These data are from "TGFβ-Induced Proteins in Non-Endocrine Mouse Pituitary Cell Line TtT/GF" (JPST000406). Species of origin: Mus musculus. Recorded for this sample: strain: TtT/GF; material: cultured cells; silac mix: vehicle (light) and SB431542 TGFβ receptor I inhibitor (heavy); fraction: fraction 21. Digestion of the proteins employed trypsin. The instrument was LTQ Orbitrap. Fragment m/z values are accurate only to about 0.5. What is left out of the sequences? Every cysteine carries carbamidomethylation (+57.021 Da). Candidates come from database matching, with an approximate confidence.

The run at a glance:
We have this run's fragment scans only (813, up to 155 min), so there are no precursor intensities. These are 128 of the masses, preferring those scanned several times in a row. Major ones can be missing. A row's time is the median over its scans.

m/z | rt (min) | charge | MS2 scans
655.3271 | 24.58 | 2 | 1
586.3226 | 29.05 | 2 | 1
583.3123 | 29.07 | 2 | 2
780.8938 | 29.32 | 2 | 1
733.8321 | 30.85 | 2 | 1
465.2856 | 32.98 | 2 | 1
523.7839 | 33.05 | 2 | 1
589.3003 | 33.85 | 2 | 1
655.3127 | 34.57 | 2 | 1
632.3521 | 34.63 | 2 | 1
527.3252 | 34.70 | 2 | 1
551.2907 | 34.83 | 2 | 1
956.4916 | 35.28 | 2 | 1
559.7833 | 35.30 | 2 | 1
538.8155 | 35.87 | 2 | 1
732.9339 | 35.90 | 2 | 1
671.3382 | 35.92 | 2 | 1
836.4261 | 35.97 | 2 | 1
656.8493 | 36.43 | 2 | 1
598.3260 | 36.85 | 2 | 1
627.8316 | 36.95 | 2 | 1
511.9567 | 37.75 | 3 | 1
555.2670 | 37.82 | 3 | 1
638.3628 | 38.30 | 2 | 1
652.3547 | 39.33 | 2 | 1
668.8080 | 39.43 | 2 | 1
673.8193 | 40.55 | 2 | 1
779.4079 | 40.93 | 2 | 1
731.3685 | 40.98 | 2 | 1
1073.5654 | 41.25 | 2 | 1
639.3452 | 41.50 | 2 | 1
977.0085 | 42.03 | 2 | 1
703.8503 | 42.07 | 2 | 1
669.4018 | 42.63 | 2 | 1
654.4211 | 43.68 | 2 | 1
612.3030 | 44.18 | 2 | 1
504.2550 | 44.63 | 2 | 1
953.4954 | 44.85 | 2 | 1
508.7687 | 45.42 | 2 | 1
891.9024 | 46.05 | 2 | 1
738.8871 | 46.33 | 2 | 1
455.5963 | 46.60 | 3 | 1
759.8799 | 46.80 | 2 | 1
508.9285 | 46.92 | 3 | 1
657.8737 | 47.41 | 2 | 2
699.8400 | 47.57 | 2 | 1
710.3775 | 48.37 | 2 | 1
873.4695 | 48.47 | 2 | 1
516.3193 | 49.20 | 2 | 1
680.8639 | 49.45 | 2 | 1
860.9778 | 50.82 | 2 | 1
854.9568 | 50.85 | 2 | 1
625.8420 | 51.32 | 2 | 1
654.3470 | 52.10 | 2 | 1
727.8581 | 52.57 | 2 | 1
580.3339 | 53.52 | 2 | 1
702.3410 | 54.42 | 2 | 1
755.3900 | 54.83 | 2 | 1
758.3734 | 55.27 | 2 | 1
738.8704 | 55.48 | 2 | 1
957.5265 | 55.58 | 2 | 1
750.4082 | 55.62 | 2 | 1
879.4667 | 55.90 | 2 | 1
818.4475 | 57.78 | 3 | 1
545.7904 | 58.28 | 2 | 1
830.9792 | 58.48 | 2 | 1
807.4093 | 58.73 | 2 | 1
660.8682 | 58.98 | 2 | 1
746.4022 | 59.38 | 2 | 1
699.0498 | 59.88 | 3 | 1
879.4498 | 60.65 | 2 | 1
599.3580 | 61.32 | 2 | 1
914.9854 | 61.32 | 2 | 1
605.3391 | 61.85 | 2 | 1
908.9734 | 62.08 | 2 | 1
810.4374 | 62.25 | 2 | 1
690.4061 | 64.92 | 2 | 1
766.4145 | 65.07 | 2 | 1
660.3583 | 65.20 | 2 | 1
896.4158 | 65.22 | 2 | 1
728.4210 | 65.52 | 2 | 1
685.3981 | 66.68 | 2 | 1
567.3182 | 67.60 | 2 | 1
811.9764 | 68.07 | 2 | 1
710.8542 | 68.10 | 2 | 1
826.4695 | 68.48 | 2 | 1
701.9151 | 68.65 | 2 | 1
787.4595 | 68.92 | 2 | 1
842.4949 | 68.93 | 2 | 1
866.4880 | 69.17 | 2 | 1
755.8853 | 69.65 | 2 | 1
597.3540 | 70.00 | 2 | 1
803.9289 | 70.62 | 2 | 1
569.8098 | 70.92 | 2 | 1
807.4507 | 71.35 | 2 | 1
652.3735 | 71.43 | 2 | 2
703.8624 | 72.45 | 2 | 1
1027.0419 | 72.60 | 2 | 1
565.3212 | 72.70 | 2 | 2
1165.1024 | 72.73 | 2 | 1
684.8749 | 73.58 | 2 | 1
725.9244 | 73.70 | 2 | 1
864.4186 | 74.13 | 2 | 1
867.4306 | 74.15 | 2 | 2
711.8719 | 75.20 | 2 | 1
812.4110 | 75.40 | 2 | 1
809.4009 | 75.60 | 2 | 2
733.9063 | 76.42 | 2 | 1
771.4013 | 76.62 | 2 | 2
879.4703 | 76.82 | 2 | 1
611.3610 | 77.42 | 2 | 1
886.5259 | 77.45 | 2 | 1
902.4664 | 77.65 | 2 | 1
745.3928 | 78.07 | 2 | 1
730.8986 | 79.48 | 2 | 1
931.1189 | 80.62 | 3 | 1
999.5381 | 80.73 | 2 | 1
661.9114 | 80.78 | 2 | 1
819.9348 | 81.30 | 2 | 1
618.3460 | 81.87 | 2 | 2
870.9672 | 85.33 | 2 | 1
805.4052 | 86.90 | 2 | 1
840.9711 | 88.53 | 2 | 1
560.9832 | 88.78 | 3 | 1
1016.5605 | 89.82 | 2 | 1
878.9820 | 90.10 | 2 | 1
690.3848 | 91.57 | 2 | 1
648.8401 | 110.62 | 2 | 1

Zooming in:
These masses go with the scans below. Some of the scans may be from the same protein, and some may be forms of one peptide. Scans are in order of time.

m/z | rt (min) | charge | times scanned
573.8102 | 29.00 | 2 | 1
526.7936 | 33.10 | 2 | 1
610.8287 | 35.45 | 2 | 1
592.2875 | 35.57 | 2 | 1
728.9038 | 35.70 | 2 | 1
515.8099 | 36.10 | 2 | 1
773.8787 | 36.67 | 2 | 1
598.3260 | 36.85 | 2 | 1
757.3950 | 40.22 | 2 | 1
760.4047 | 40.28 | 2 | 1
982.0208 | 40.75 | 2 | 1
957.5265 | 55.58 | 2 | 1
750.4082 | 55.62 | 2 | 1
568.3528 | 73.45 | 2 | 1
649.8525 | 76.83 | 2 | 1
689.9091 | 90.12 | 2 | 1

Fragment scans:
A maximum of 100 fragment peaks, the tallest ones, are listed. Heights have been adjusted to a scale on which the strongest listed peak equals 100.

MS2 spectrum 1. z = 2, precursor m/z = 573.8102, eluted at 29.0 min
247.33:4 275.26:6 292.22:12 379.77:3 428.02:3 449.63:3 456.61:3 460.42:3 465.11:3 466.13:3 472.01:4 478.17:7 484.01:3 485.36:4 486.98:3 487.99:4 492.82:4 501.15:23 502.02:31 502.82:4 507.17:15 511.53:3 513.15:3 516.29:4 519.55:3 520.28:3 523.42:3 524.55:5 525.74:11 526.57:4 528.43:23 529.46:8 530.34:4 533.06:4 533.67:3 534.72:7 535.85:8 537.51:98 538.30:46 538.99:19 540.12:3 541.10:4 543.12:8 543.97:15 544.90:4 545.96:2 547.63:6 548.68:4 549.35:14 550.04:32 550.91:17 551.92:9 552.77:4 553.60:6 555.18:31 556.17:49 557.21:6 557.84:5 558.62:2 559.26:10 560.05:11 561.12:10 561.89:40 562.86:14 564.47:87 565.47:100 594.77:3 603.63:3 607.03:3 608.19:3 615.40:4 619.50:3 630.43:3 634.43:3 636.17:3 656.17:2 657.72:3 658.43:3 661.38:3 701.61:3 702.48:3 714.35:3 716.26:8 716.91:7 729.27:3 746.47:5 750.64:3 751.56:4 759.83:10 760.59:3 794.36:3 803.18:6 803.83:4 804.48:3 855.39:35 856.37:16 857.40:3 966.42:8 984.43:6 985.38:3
Best candidate: R(+6.02)EPPPYGYR(+6.02)
Match probability: 99%
Source protein: SNW domain-containing protein 1 (Snw1, Q9CSN1)
Marked peaks:
564.47: y4
661.38: y5
855.39: y7
984.43: y8
292.22: b2
746.47: b6
966.42: b8
275.26: b2-17
856.37: y7 M+1
985.38: y8 M+1

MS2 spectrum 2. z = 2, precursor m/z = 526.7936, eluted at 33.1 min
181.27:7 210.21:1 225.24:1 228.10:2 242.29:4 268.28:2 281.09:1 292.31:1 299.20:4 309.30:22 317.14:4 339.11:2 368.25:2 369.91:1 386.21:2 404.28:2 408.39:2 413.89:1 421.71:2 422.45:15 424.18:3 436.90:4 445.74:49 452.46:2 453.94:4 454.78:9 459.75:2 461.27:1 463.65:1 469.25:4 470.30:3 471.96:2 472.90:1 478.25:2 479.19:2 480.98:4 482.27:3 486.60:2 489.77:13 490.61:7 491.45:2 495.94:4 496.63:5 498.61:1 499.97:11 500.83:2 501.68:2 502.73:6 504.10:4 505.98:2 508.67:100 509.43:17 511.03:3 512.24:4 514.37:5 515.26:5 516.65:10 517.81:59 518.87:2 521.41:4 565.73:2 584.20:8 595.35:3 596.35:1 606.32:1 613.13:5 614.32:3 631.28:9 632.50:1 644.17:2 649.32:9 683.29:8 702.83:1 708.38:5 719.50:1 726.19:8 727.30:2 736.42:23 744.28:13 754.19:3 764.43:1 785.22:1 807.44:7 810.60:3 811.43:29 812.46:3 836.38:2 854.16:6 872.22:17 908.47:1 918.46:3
Best candidate: GSTASQVLQR(+6.02)
Match probability: 99%
Source protein: Solute carrier family 25 member 3 (Slc25a3, Q8VEM8)
Marked peaks:
181.27: y1
309.30: y2
422.45: y3
521.41: y4
649.32: y5
736.42: y6
807.44: y7
454.78: y8(2+)
317.14: b4
631.28: b7
744.28: b8
872.22: b9
445.74: y8-18(2+)
228.10: b3-18
299.20: b4-18
386.21: b5-18
726.19: b8-18
517.81: prec-18(2+)

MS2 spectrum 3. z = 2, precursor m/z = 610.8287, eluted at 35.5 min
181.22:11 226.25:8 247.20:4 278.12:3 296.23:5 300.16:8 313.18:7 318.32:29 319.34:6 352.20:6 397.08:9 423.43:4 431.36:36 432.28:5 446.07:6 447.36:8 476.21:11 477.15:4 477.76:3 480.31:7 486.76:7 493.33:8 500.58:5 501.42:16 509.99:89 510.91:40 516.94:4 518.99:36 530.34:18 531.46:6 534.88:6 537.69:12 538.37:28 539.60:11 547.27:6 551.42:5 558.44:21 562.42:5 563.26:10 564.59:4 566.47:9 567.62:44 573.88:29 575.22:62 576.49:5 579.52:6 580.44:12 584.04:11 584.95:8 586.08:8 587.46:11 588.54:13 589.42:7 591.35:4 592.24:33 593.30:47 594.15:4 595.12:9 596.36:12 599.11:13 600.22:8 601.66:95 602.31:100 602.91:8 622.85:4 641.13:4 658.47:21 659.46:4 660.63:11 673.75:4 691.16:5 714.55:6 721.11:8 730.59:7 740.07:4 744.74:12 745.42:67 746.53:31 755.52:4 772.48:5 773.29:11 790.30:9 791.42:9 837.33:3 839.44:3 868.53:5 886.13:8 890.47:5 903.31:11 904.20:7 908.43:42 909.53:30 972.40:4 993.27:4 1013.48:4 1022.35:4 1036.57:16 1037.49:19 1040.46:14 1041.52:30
Best candidate: SPQYSQVIHR(+6.02)
Match probability: 99%
Source protein: Selenium-binding protein 2 (Selenbp2, Q63836) (or a close relative)
Marked peaks:
181.22: y1
318.32: y2
431.36: y3
530.34: y4
658.47: y5
745.42: y6
908.43: y7
1036.57: y8
518.99: y8(2+)
567.62: y9(2+)
313.18: b3
476.21: b4
563.26: b5
691.16: b6
790.30: b7
903.31: b8
1040.46: b9
300.16: y2-18
890.47: y7-18
296.23: b3-17
772.48: b7-18
773.29: b7-17
602.31: prec-18(2+)
432.28: y3 M+1
477.15: b4 M+1
531.46: y4 M+1
659.46: y5 M+1
746.53: y6 M+1
904.20: b8 M+1
909.53: y7 M+1

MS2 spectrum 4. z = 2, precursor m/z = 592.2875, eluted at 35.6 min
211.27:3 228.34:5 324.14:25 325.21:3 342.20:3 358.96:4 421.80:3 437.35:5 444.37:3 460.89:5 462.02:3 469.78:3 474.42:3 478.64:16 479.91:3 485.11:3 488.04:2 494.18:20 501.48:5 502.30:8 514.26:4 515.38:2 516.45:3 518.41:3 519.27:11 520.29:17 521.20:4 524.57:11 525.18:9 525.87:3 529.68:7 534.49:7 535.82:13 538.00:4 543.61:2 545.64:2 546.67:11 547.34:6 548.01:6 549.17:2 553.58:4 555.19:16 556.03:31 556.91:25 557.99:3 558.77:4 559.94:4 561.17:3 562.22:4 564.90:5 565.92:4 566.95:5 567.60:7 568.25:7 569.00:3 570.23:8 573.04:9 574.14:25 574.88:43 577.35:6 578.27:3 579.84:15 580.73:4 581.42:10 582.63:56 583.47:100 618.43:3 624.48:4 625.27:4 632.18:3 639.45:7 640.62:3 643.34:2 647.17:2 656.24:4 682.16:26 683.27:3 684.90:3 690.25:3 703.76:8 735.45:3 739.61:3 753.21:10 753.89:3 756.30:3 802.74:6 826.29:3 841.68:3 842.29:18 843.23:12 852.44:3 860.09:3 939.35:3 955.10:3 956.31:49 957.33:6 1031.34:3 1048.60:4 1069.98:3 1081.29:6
Best candidate: LNNCGMGIGGGK(+6.02)
Match probability: 99%
Source protein: Ran GTPase-activating protein 1 (Rangap1, P46061)
Marked peaks:
324.14: y4
494.18: y6
625.27: y7
682.16: y8
842.29: y9
956.31: y10
478.64: y10(2+)
535.82: y11(2+)
690.25: b6
1031.34: b11
939.35: y10-17
485.11: b4-17
583.47: prec-18(2+)
683.27: y8 M+1

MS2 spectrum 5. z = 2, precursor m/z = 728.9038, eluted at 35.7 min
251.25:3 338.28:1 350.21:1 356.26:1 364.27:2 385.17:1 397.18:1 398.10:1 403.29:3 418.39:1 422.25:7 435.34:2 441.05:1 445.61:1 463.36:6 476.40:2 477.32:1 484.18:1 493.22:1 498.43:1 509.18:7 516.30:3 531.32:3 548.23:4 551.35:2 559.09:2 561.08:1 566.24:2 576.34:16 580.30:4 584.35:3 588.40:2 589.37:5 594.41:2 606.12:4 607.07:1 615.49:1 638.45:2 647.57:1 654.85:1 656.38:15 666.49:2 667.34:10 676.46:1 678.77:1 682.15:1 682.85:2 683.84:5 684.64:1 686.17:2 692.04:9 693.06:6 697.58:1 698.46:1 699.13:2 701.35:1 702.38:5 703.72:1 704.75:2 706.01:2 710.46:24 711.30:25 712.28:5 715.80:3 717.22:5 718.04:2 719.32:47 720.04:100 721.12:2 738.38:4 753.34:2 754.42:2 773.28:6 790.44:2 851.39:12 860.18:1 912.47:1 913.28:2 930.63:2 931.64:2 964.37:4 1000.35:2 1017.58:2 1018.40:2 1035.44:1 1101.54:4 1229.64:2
Best candidate: QVQHILASASPSGR(+6.02)
Match probability: 99%
Source protein: Protein transport protein Sec31A (Sec31a, Q3UPL0)
Marked peaks:
422.25: y4
509.18: y5
580.30: y6
667.34: y7
738.38: y8
851.39: y9
964.37: y10
1101.54: y11
1229.64: y12
606.12: b5
719.32: b6
589.37: b5-17
702.38: b6-17
773.28: b7-17
1017.58: b10-18
720.04: prec-18(2+)
607.07: b5 M+1

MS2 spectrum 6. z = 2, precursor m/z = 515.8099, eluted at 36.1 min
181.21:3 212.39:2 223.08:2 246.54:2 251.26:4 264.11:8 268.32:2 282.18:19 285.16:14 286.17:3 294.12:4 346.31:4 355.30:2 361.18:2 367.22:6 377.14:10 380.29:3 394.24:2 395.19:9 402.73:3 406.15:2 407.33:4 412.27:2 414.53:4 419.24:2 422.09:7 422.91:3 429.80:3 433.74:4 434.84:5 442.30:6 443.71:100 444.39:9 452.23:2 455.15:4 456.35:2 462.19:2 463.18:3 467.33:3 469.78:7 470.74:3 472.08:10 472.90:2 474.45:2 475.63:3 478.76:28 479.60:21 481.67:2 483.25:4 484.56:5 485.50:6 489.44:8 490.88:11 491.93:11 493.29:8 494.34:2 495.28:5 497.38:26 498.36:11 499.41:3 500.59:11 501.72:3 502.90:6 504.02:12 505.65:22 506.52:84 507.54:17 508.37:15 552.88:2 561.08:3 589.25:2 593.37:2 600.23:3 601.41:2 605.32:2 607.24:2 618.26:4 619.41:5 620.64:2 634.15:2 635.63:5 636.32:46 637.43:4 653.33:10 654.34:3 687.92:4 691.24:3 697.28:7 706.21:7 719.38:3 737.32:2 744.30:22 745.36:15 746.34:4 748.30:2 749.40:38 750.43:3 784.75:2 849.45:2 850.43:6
Best candidate: SGHIQTLLR(+6.02)
Match probability: 99%
Source protein: Transmembrane emp24 domain-containing protein 5 (Tmed5, Q9CXE7)
Marked peaks:
181.21: y1
294.12: y2
407.33: y3
636.32: y5
749.40: y6
443.71: y7(2+)
282.18: b3
395.19: b4
737.32: b7
850.43: b8
264.11: b3-18
377.14: b4-18
607.24: b6-17
719.38: b7-18
506.52: prec-18(2+)
637.43: y5 M+1
750.43: y6 M+1

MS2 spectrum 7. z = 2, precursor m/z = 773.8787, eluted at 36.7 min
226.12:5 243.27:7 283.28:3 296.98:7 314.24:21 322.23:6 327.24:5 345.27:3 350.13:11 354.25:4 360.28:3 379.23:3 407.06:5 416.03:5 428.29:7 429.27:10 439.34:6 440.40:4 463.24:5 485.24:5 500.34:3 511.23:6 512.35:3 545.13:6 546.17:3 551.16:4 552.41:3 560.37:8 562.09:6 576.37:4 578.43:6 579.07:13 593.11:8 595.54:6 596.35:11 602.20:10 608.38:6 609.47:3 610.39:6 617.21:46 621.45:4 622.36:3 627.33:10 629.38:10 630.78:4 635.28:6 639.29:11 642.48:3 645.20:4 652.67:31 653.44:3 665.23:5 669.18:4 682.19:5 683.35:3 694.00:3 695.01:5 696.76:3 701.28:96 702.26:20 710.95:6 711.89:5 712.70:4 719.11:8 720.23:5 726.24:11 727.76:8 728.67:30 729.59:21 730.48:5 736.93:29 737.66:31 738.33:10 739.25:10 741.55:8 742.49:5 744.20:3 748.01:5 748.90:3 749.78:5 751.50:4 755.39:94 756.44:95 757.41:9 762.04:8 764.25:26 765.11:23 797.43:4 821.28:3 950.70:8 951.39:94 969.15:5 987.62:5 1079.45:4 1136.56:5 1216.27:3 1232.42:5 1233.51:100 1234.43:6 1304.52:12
Best candidate: NQAPGQPGASQWGSR(+6.02)
Match probability: 99%
Source protein: DAZ-associated protein 1 (Dazap1, Q9JII5)
Marked peaks:
511.23: y4
639.29: y5
726.24: y6
951.39: y9
1079.45: y10
1136.56: y11
1233.51: y12
617.21: y12(2+)
1304.52: y13
652.67: y13(2+)
314.24: b3
596.35: b6
821.28: b9
296.98: b3-17
579.07: b6-17
665.23: a7
1234.43: y12 M+1

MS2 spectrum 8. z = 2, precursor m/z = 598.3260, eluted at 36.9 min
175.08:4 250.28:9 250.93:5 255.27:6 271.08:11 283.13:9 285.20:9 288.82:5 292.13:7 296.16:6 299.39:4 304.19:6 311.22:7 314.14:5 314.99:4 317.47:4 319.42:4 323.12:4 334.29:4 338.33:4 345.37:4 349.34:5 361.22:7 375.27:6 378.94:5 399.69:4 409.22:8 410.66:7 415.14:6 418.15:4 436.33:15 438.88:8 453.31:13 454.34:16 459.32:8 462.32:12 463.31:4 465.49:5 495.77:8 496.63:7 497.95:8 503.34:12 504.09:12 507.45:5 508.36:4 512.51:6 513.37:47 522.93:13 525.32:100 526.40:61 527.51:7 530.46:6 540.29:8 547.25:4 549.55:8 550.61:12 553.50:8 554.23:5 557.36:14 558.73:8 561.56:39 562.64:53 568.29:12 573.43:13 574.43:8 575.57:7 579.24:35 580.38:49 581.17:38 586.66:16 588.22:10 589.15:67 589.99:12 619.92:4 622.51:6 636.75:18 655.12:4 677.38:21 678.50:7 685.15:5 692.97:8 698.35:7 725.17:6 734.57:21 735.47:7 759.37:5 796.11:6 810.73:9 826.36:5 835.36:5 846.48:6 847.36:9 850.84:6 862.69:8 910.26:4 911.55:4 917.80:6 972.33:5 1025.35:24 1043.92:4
Best candidate: AVYQGPGSSPVK(+6.02)
Match probability: 99%
Source protein: Catechol O-methyltransferase (Comt, O88587)
Marked peaks:
349.34: y3
436.33: y4
580.38: y6
677.38: y7
734.57: y8
862.69: y9
513.37: y10(2+)
562.64: y11(2+)
334.29: b3
462.32: b4
847.36: b9
1025.35: y10 or b11-18
589.15: prec-18(2+)
463.31: b4 M+1
678.50: y7 M+1
735.47: y8 M+1

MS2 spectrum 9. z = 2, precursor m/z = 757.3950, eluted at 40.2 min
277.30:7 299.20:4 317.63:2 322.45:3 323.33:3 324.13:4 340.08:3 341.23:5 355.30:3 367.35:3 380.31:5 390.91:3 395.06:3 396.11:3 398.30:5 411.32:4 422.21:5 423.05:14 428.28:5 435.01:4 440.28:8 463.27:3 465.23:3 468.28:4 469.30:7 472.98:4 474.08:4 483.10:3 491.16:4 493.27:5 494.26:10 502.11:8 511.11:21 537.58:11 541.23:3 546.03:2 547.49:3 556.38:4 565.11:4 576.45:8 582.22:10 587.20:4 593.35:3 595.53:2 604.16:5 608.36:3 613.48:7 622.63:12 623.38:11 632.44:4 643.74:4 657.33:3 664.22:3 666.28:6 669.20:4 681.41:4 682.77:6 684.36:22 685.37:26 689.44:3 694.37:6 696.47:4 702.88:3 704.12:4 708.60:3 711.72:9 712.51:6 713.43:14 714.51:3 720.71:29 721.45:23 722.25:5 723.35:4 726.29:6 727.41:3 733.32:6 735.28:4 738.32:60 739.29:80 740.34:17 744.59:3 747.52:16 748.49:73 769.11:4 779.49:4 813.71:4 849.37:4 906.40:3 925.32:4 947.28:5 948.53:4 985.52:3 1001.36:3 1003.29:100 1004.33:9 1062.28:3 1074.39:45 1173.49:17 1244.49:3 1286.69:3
Best candidate: QVLVAPGNAGTACAGK
Match probability: 99%
Source protein: Trifunctional purine biosynthetic protein adenosine-3 (Gart, Q64737)
Marked peaks:
435.01: y4
664.22: y7
735.28: y8
849.37: y9
906.40: y10
1003.29: y11
502.11: y11(2+)
1074.39: y12
537.58: y12(2+)
1173.49: y13
1286.69: y14
341.23: b3
440.28: b4
511.11: b5
608.36: b6
779.49: b8
684.36: y15-18(2+)
324.13: b3-17
422.21: b4-18
423.05: b4-17
493.27: b5-18
494.26: b5-17
748.49: prec-18(2+)
1004.33: y11 M+1

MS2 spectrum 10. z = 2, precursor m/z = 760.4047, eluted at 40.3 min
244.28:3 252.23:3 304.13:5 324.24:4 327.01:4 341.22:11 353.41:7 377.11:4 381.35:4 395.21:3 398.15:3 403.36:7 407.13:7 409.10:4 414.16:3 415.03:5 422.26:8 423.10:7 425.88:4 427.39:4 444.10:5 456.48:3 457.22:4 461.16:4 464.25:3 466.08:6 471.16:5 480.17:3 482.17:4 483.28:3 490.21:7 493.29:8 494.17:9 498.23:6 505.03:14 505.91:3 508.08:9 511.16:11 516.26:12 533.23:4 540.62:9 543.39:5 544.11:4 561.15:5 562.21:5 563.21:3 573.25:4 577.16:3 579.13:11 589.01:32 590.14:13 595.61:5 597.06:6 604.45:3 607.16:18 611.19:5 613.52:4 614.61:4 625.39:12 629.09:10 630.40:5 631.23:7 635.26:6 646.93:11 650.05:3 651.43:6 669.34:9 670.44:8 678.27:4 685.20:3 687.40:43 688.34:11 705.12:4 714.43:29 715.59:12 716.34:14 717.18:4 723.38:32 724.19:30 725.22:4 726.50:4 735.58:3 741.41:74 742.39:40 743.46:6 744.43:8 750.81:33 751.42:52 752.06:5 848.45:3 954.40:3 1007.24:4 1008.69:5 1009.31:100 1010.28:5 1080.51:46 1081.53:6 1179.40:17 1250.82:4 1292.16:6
Relative to scan 9, the neutral mass is about 6.02 Da heavier. Shared peaks include scan 9's b3 and b5. Shifted by that mass, divided by the ion's charge: scan 9's y8 to 741.41, y11 to 1009.31, y11(2+) to 505.03, y12 to 1080.51, y12(2+) to 540.62.
Best candidate: QVLVAPGNAGTACAGK(+6.02)
Match probability: 99%
Source protein: Trifunctional purine biosynthetic protein adenosine-3 (Gart, Q64737)
Marked peaks:
741.41: y8
1009.31: y11
505.03: y11(2+)
1080.51: y12
540.62: y12(2+)
1179.40: y13
646.93: y14(2+)
341.22: b3
511.16: b5
687.40: y15-18(2+)
324.24: b3-17
422.26: b4-18
493.29: b5-18
494.17: b5-17 or y5-18
751.42: prec-18(2+)
742.39: y8 M+1
1010.28: y11 M+1
1081.53: y12 M+1

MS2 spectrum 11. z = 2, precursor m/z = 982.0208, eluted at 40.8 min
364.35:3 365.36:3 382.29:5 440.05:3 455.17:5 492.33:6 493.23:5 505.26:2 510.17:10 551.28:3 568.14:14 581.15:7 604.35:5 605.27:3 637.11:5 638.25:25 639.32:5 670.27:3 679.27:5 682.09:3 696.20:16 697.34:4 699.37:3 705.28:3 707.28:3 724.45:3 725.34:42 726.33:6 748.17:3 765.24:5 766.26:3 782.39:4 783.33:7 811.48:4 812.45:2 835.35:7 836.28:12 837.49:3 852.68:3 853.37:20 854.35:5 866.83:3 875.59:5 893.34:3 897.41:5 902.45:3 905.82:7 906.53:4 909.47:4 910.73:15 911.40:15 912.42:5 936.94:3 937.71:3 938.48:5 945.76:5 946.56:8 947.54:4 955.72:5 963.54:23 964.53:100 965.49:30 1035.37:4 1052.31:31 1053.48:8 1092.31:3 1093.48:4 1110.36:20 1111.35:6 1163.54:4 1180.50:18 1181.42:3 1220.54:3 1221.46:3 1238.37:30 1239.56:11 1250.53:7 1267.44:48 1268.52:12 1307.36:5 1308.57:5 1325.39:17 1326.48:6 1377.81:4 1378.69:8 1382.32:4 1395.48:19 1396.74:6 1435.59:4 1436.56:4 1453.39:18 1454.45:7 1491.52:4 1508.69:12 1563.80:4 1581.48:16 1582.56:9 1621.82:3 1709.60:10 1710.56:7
Best candidate: AAAQLLQSQAQQSGAQQTK(+6.02)
Match probability: 99%
Source protein: Septin-11 (Septin11, Q8C1B7)
Marked peaks:
510.17: y4
581.15: y5
638.25: y6
725.34: y7
853.37: y8
1052.31: y10
1180.50: y11
1267.44: y12
1395.48: y13
1508.69: y14
910.73: y17(2+)
455.17: b5
568.14: b6
696.20: b7
783.33: b8
911.40: b9
1110.36: b11
1238.37: b12
1325.39: b13
1453.39: b15
1581.48: b16
1709.60: b17
836.28: y8-17
1035.37: y10-17
1491.52: y14-17
679.27: b7-17
765.24: b8-18
893.34: b9-18
1092.31: b11-18
1093.48: b11-17
1220.54: b12-18
1435.59: b15-18
1436.56: b15-17
639.32: y6 M+1
697.34: b7 M+1
726.33: y7 M+1
854.35: y8 M+1
912.42: b9 M+1
1053.48: y10 M+1
1111.35: b11 M+1
1181.42: y11 M+1
1239.56: b12 M+1
1268.52: y12 M+1
1326.48: b13 M+1
1454.45: b15 M+1
1582.56: b16 M+1
1710.56: b17 M+1

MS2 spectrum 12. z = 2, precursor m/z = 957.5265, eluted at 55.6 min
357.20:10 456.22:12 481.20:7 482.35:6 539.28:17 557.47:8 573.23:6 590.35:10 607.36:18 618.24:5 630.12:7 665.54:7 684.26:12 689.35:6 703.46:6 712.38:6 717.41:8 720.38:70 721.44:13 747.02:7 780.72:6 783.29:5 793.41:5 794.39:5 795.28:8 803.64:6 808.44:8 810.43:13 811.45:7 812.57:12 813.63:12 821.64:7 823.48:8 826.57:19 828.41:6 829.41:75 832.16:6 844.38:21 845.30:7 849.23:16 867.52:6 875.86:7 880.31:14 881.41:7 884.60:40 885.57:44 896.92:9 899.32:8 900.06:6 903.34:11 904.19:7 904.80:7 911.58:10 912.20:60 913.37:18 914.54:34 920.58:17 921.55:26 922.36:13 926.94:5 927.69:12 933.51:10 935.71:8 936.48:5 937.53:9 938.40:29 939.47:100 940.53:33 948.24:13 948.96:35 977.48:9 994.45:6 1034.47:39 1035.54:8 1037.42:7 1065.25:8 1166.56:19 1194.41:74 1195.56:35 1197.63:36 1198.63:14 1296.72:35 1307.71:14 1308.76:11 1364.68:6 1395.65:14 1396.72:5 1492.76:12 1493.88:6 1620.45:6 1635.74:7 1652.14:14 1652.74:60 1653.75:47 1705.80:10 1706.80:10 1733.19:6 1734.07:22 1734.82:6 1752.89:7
Best candidate: VR(+6.02)PCVVYGGAEIGQQIR(+6.02)
Match probability: 99%
Source protein: ATP-dependent RNA helicase DDX3X (Ddx3x, Q62167)
Marked peaks:
607.36: y5
720.38: y6
920.58: y8
1034.47: y10
1197.63: y11
1296.72: y12
1395.65: y13
1652.74: y15
618.24: b5
717.41: b6
880.31: b7
937.53: b8
994.45: b9
1194.41: b11
1307.71: b12
1364.68: b13
1492.76: b14
1734.07: b16
703.46: y6-17
1635.74: y15-17
1166.56: a11
590.35: a5 or y5-17
977.48: y9 or b9-17
721.44: y6 M+1
881.41: b7 M+1
1035.54: y10 M+1
1195.56: b11 M+1
1198.63: y11 M+1
1308.76: b12 M+1
1396.72: y13 M+1
1493.88: b14 M+1
1653.75: y15 M+1

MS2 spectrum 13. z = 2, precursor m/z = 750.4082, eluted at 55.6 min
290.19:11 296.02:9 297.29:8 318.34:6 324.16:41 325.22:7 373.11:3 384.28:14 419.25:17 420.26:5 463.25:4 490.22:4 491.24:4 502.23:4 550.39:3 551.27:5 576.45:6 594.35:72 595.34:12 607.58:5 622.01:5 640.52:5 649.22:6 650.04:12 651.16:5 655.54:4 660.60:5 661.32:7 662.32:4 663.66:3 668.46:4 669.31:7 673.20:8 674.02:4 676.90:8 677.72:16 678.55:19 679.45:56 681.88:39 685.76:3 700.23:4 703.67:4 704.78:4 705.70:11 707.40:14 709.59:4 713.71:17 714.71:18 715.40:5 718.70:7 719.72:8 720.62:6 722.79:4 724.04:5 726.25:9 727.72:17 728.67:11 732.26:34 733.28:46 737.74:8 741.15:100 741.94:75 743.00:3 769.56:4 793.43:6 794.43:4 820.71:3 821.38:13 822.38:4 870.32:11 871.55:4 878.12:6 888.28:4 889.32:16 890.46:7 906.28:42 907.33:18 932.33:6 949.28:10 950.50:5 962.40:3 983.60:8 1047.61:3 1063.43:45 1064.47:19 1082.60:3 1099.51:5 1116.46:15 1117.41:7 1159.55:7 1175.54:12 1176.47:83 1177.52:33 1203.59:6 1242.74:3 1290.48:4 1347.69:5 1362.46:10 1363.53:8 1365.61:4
Best candidate: HWLNQNLPISSGK(+6.02)
Match probability: 99%
Source protein: 3-mercaptopyruvate sulfurtransferase (Mpst, Q99J99)
Marked peaks:
297.29: y3
384.28: y4
594.35: y6
707.40: y7
821.38: y8
949.28: y9
1063.43: y10
1176.47: y11
1362.46: y12
681.88: y12(2+)
324.16: b2
551.27: b4
679.45: b5
793.43: b6
906.28: b7
1116.46: b9
1203.59: b10
1290.48: b11
1347.69: b12
1159.55: y11-17
419.25: b3-18
661.32: b5-18
889.32: b7-17
1099.51: b9-17
296.02: a2
1175.54: a10
741.15: prec-18(2+)
420.26: b3-18 M+1
595.34: y6 M+1
822.38: y8 M+1
890.46: b7-17 M+1
907.33: b7 M+1
1064.47: y10 M+1
1117.41: b9 M+1
1177.52: y11 M+1
1363.53: y12 M+1

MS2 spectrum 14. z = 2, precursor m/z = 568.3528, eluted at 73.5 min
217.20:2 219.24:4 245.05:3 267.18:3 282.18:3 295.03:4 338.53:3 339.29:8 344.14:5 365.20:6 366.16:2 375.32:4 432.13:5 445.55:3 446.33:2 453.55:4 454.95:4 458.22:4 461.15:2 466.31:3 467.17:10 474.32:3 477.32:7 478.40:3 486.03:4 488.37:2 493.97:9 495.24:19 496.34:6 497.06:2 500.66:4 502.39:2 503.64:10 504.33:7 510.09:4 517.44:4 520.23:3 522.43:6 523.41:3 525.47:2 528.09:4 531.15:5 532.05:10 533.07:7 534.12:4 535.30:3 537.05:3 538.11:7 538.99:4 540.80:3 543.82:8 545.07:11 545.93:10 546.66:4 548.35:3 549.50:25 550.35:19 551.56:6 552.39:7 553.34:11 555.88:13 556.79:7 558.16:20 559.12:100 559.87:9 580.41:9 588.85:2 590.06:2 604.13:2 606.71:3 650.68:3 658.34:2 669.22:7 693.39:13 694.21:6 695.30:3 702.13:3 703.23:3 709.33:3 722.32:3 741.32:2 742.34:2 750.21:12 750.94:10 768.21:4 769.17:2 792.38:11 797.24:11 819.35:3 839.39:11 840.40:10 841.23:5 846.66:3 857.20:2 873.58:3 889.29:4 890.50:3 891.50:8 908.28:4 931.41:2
Best candidate: MLVVLLQGTR(+6.02)
Match probability: 99%
Source protein: Annexin A6 (Anxa6, P14824)
Marked peaks:
282.18: y2
339.29: y3
467.17: y4
580.41: y5
693.39: y6
792.38: y7
891.50: y8
245.05: b2
344.14: b3
797.24: b7
559.12: prec-18(2+)
694.21: y6 M+1

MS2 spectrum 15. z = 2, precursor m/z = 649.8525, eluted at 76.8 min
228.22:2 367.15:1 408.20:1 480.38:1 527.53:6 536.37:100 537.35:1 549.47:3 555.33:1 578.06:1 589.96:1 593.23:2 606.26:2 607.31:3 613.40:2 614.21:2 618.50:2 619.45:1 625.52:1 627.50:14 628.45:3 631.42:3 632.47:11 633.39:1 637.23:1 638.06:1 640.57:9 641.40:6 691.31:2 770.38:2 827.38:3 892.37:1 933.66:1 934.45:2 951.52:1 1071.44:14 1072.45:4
Best candidate: LNPFGNTFLNR(+6.02)
Match probability: 99%
Source protein: EH domain-containing protein 2 (Ehd2, Q8BH64)
Marked peaks:
827.38: y7
1071.44: y9
536.37: y9(2+)
593.23: y10(2+)
640.57: prec-18(2+)
1072.45: y9 M+1

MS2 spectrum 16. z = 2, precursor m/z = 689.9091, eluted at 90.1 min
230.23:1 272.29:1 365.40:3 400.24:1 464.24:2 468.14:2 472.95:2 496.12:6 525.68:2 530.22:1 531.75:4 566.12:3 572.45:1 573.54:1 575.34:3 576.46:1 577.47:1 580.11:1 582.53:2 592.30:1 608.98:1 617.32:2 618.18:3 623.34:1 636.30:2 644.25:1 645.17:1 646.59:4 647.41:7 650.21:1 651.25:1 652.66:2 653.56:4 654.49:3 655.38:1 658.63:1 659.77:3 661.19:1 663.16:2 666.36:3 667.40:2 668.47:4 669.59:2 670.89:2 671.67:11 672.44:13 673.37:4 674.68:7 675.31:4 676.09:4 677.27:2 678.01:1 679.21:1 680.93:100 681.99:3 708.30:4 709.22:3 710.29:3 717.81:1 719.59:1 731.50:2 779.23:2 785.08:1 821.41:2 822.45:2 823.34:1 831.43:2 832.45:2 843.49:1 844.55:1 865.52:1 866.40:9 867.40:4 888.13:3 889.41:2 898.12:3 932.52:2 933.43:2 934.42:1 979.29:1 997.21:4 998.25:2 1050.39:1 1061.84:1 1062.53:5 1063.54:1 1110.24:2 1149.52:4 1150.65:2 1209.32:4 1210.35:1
Best candidate: QTSPVSAMLVLVK(+6.02)
Match probability: 99%
Source protein: EGF-containing fibulin-like extracellular matrix protein 1 (Efemp1, Q8BPB5)
Marked peaks:
708.30: y6
866.40: y8
1062.53: y10
531.75: y10(2+)
1149.52: y11
575.34: y11(2+)
496.12: b5-17
680.93: prec-18(2+)
867.40: y8 M+1
1063.54: y10 M+1
1150.65: y11 M+1

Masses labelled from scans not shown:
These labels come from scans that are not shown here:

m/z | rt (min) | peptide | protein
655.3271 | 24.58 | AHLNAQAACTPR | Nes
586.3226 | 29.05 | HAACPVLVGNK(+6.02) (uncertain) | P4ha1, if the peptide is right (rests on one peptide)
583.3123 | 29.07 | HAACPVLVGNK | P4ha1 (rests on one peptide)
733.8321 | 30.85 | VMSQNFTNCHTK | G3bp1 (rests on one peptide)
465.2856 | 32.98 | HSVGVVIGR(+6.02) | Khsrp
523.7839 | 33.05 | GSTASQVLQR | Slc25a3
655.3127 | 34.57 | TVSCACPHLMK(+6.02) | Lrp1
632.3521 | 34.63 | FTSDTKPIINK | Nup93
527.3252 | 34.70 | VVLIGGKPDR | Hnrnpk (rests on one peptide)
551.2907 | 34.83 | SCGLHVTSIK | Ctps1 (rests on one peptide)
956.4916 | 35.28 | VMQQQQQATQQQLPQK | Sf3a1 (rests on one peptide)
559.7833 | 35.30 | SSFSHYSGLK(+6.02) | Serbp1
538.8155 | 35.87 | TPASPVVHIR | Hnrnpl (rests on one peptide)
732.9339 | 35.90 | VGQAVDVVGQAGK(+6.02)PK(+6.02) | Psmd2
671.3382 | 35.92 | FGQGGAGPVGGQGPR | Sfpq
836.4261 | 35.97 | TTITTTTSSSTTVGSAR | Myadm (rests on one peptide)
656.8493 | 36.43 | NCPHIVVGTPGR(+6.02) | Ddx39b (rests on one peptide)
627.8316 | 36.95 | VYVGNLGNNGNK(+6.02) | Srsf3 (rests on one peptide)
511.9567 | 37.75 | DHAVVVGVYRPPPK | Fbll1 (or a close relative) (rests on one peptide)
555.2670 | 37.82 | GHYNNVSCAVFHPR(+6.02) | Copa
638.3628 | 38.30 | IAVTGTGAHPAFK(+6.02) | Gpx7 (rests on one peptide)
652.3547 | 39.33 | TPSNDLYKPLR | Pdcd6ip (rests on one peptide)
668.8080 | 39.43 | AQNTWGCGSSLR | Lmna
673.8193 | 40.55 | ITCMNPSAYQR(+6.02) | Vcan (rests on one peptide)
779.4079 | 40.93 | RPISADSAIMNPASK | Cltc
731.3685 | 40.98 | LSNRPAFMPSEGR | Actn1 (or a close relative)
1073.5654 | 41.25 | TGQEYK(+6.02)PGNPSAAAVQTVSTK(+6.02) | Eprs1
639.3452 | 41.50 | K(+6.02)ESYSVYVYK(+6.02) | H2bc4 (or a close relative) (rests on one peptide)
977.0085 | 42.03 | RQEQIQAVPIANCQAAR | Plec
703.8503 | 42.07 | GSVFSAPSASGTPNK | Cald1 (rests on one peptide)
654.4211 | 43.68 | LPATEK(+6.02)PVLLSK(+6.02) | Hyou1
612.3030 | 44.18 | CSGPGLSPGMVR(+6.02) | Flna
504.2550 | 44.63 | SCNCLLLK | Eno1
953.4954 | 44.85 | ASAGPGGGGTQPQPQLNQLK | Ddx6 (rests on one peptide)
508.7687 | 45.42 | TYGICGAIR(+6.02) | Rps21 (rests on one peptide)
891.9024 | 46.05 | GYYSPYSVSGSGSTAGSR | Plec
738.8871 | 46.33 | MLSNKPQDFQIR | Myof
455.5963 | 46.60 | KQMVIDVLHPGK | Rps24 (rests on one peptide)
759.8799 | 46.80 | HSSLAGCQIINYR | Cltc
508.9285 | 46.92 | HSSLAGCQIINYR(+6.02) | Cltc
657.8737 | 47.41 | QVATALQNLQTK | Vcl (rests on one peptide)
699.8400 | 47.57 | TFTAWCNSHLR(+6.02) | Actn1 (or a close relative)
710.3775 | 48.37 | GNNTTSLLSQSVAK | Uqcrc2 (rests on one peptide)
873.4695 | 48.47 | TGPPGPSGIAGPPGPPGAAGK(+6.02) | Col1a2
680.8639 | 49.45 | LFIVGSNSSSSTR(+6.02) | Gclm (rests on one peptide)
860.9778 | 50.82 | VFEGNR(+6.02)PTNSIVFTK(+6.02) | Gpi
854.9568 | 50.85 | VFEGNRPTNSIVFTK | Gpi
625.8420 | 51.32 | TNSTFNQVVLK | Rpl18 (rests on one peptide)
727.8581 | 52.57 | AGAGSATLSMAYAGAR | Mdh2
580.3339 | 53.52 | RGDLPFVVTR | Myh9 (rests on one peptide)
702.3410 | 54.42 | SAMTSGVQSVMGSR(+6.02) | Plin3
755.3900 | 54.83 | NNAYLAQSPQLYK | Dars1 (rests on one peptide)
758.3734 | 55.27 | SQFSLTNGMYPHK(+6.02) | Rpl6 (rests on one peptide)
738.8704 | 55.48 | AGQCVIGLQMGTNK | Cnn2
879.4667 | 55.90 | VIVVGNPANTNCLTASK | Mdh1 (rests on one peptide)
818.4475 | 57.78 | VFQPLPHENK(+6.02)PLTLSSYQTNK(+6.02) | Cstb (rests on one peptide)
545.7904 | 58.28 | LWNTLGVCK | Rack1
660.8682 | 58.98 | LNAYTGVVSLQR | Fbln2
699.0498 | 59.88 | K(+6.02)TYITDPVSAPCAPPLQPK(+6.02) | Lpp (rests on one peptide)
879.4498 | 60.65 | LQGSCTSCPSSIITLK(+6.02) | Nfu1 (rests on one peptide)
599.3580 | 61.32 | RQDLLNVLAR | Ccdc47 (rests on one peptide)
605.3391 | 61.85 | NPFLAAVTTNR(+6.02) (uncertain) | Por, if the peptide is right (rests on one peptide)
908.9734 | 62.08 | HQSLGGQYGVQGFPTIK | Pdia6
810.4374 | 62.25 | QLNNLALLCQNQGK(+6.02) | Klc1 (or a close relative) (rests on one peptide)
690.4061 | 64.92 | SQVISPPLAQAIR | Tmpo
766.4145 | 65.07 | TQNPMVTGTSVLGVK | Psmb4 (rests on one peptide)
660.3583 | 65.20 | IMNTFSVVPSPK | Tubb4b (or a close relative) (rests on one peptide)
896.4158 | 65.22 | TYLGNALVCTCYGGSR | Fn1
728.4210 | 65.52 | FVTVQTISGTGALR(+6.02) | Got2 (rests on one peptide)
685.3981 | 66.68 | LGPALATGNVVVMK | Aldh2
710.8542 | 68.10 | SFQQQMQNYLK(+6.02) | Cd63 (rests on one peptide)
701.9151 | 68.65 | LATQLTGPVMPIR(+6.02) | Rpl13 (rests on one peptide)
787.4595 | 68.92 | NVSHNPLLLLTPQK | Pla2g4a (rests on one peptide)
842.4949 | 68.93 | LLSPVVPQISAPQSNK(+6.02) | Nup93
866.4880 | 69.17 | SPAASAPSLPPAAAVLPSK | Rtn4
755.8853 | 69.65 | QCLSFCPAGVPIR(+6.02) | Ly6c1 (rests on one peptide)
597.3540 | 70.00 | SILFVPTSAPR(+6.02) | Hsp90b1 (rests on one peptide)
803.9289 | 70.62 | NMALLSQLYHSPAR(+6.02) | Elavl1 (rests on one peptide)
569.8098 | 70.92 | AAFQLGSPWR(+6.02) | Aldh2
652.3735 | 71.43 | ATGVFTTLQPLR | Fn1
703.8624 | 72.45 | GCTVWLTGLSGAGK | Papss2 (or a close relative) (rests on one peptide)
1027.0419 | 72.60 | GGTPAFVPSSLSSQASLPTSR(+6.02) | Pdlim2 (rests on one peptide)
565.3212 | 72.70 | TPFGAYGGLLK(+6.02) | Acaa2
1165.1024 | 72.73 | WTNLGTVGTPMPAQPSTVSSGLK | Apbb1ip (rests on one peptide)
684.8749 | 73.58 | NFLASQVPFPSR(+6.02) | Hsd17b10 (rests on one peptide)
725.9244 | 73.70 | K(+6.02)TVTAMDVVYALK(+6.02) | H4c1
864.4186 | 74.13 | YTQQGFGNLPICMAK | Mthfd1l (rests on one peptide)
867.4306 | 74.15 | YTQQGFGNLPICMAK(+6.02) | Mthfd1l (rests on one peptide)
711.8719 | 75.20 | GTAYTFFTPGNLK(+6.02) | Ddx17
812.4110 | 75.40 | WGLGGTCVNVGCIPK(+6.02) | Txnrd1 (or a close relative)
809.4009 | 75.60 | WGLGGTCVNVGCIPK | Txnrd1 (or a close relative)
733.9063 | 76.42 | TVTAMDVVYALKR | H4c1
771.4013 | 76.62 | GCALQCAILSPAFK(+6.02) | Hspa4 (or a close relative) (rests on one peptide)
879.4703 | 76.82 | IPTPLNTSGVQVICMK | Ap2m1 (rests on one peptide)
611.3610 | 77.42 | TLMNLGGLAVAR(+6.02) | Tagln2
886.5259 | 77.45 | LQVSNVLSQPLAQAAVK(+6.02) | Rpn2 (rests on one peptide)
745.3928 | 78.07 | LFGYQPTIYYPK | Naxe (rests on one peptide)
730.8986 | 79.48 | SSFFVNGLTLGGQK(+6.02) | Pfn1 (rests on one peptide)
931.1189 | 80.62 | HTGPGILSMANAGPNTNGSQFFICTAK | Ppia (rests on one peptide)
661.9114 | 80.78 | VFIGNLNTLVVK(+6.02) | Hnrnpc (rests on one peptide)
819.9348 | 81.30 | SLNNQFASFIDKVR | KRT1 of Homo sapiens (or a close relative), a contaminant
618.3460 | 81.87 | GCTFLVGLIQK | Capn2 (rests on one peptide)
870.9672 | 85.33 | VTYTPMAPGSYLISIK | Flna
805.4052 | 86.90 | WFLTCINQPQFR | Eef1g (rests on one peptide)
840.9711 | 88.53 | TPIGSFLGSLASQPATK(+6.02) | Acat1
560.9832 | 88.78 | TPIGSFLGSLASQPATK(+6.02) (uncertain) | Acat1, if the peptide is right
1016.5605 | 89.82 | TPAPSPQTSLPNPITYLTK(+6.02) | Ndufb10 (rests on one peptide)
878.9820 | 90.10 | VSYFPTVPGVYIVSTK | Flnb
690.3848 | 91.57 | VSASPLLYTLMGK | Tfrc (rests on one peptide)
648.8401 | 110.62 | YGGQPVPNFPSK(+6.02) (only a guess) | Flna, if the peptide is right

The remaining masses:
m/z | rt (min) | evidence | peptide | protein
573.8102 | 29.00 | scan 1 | R(+6.02)EPPPYGYR(+6.02) | Snw1
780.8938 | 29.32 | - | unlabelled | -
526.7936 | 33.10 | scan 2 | GSTASQVLQR(+6.02) | Slc25a3
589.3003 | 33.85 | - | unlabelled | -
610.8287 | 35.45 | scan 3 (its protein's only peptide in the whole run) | SPQYSQVIHR(+6.02) | Selenbp2 (or a close relative) (rests on one peptide)
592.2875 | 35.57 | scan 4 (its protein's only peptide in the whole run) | LNNCGMGIGGGK(+6.02) | Rangap1 (rests on one peptide)
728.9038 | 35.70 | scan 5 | QVQHILASASPSGR(+6.02) | Sec31a
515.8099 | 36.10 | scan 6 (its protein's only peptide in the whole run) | SGHIQTLLR(+6.02) | Tmed5 (rests on one peptide)
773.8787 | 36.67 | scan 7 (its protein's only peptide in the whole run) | NQAPGQPGASQWGSR(+6.02) | Dazap1 (rests on one peptide)
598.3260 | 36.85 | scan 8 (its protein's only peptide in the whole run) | AVYQGPGSSPVK(+6.02) | Comt (rests on one peptide)
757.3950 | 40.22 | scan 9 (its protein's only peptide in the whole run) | QVLVAPGNAGTACAGK | Gart (rests on one peptide)
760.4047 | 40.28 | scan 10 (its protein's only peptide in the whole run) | QVLVAPGNAGTACAGK(+6.02) | Gart (rests on one peptide)
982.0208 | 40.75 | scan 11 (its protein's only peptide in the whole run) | AAAQLLQSQAQQSGAQQTK(+6.02) | Septin11 (rests on one peptide)
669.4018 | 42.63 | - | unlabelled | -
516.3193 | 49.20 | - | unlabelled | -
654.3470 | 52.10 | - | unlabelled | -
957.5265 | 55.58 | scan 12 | VR(+6.02)PCVVYGGAEIGQQIR(+6.02) | Ddx3x
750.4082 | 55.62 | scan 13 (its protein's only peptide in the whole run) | HWLNQNLPISSGK(+6.02) | Mpst (rests on one peptide)
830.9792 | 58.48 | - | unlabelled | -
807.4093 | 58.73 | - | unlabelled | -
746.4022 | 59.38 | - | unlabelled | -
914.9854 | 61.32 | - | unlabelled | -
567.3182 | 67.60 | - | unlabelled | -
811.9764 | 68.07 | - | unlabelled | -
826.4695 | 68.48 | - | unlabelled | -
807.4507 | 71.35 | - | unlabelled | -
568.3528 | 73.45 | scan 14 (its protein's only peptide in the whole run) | MLVVLLQGTR(+6.02) | Anxa6 (rests on one peptide)
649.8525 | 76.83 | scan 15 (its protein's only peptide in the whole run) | LNPFGNTFLNR(+6.02) | Ehd2 (rests on one peptide)
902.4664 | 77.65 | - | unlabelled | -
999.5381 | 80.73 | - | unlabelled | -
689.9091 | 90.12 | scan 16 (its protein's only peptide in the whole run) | QTSPVSAMLVLVK(+6.02) | Efemp1 (rests on one peptide)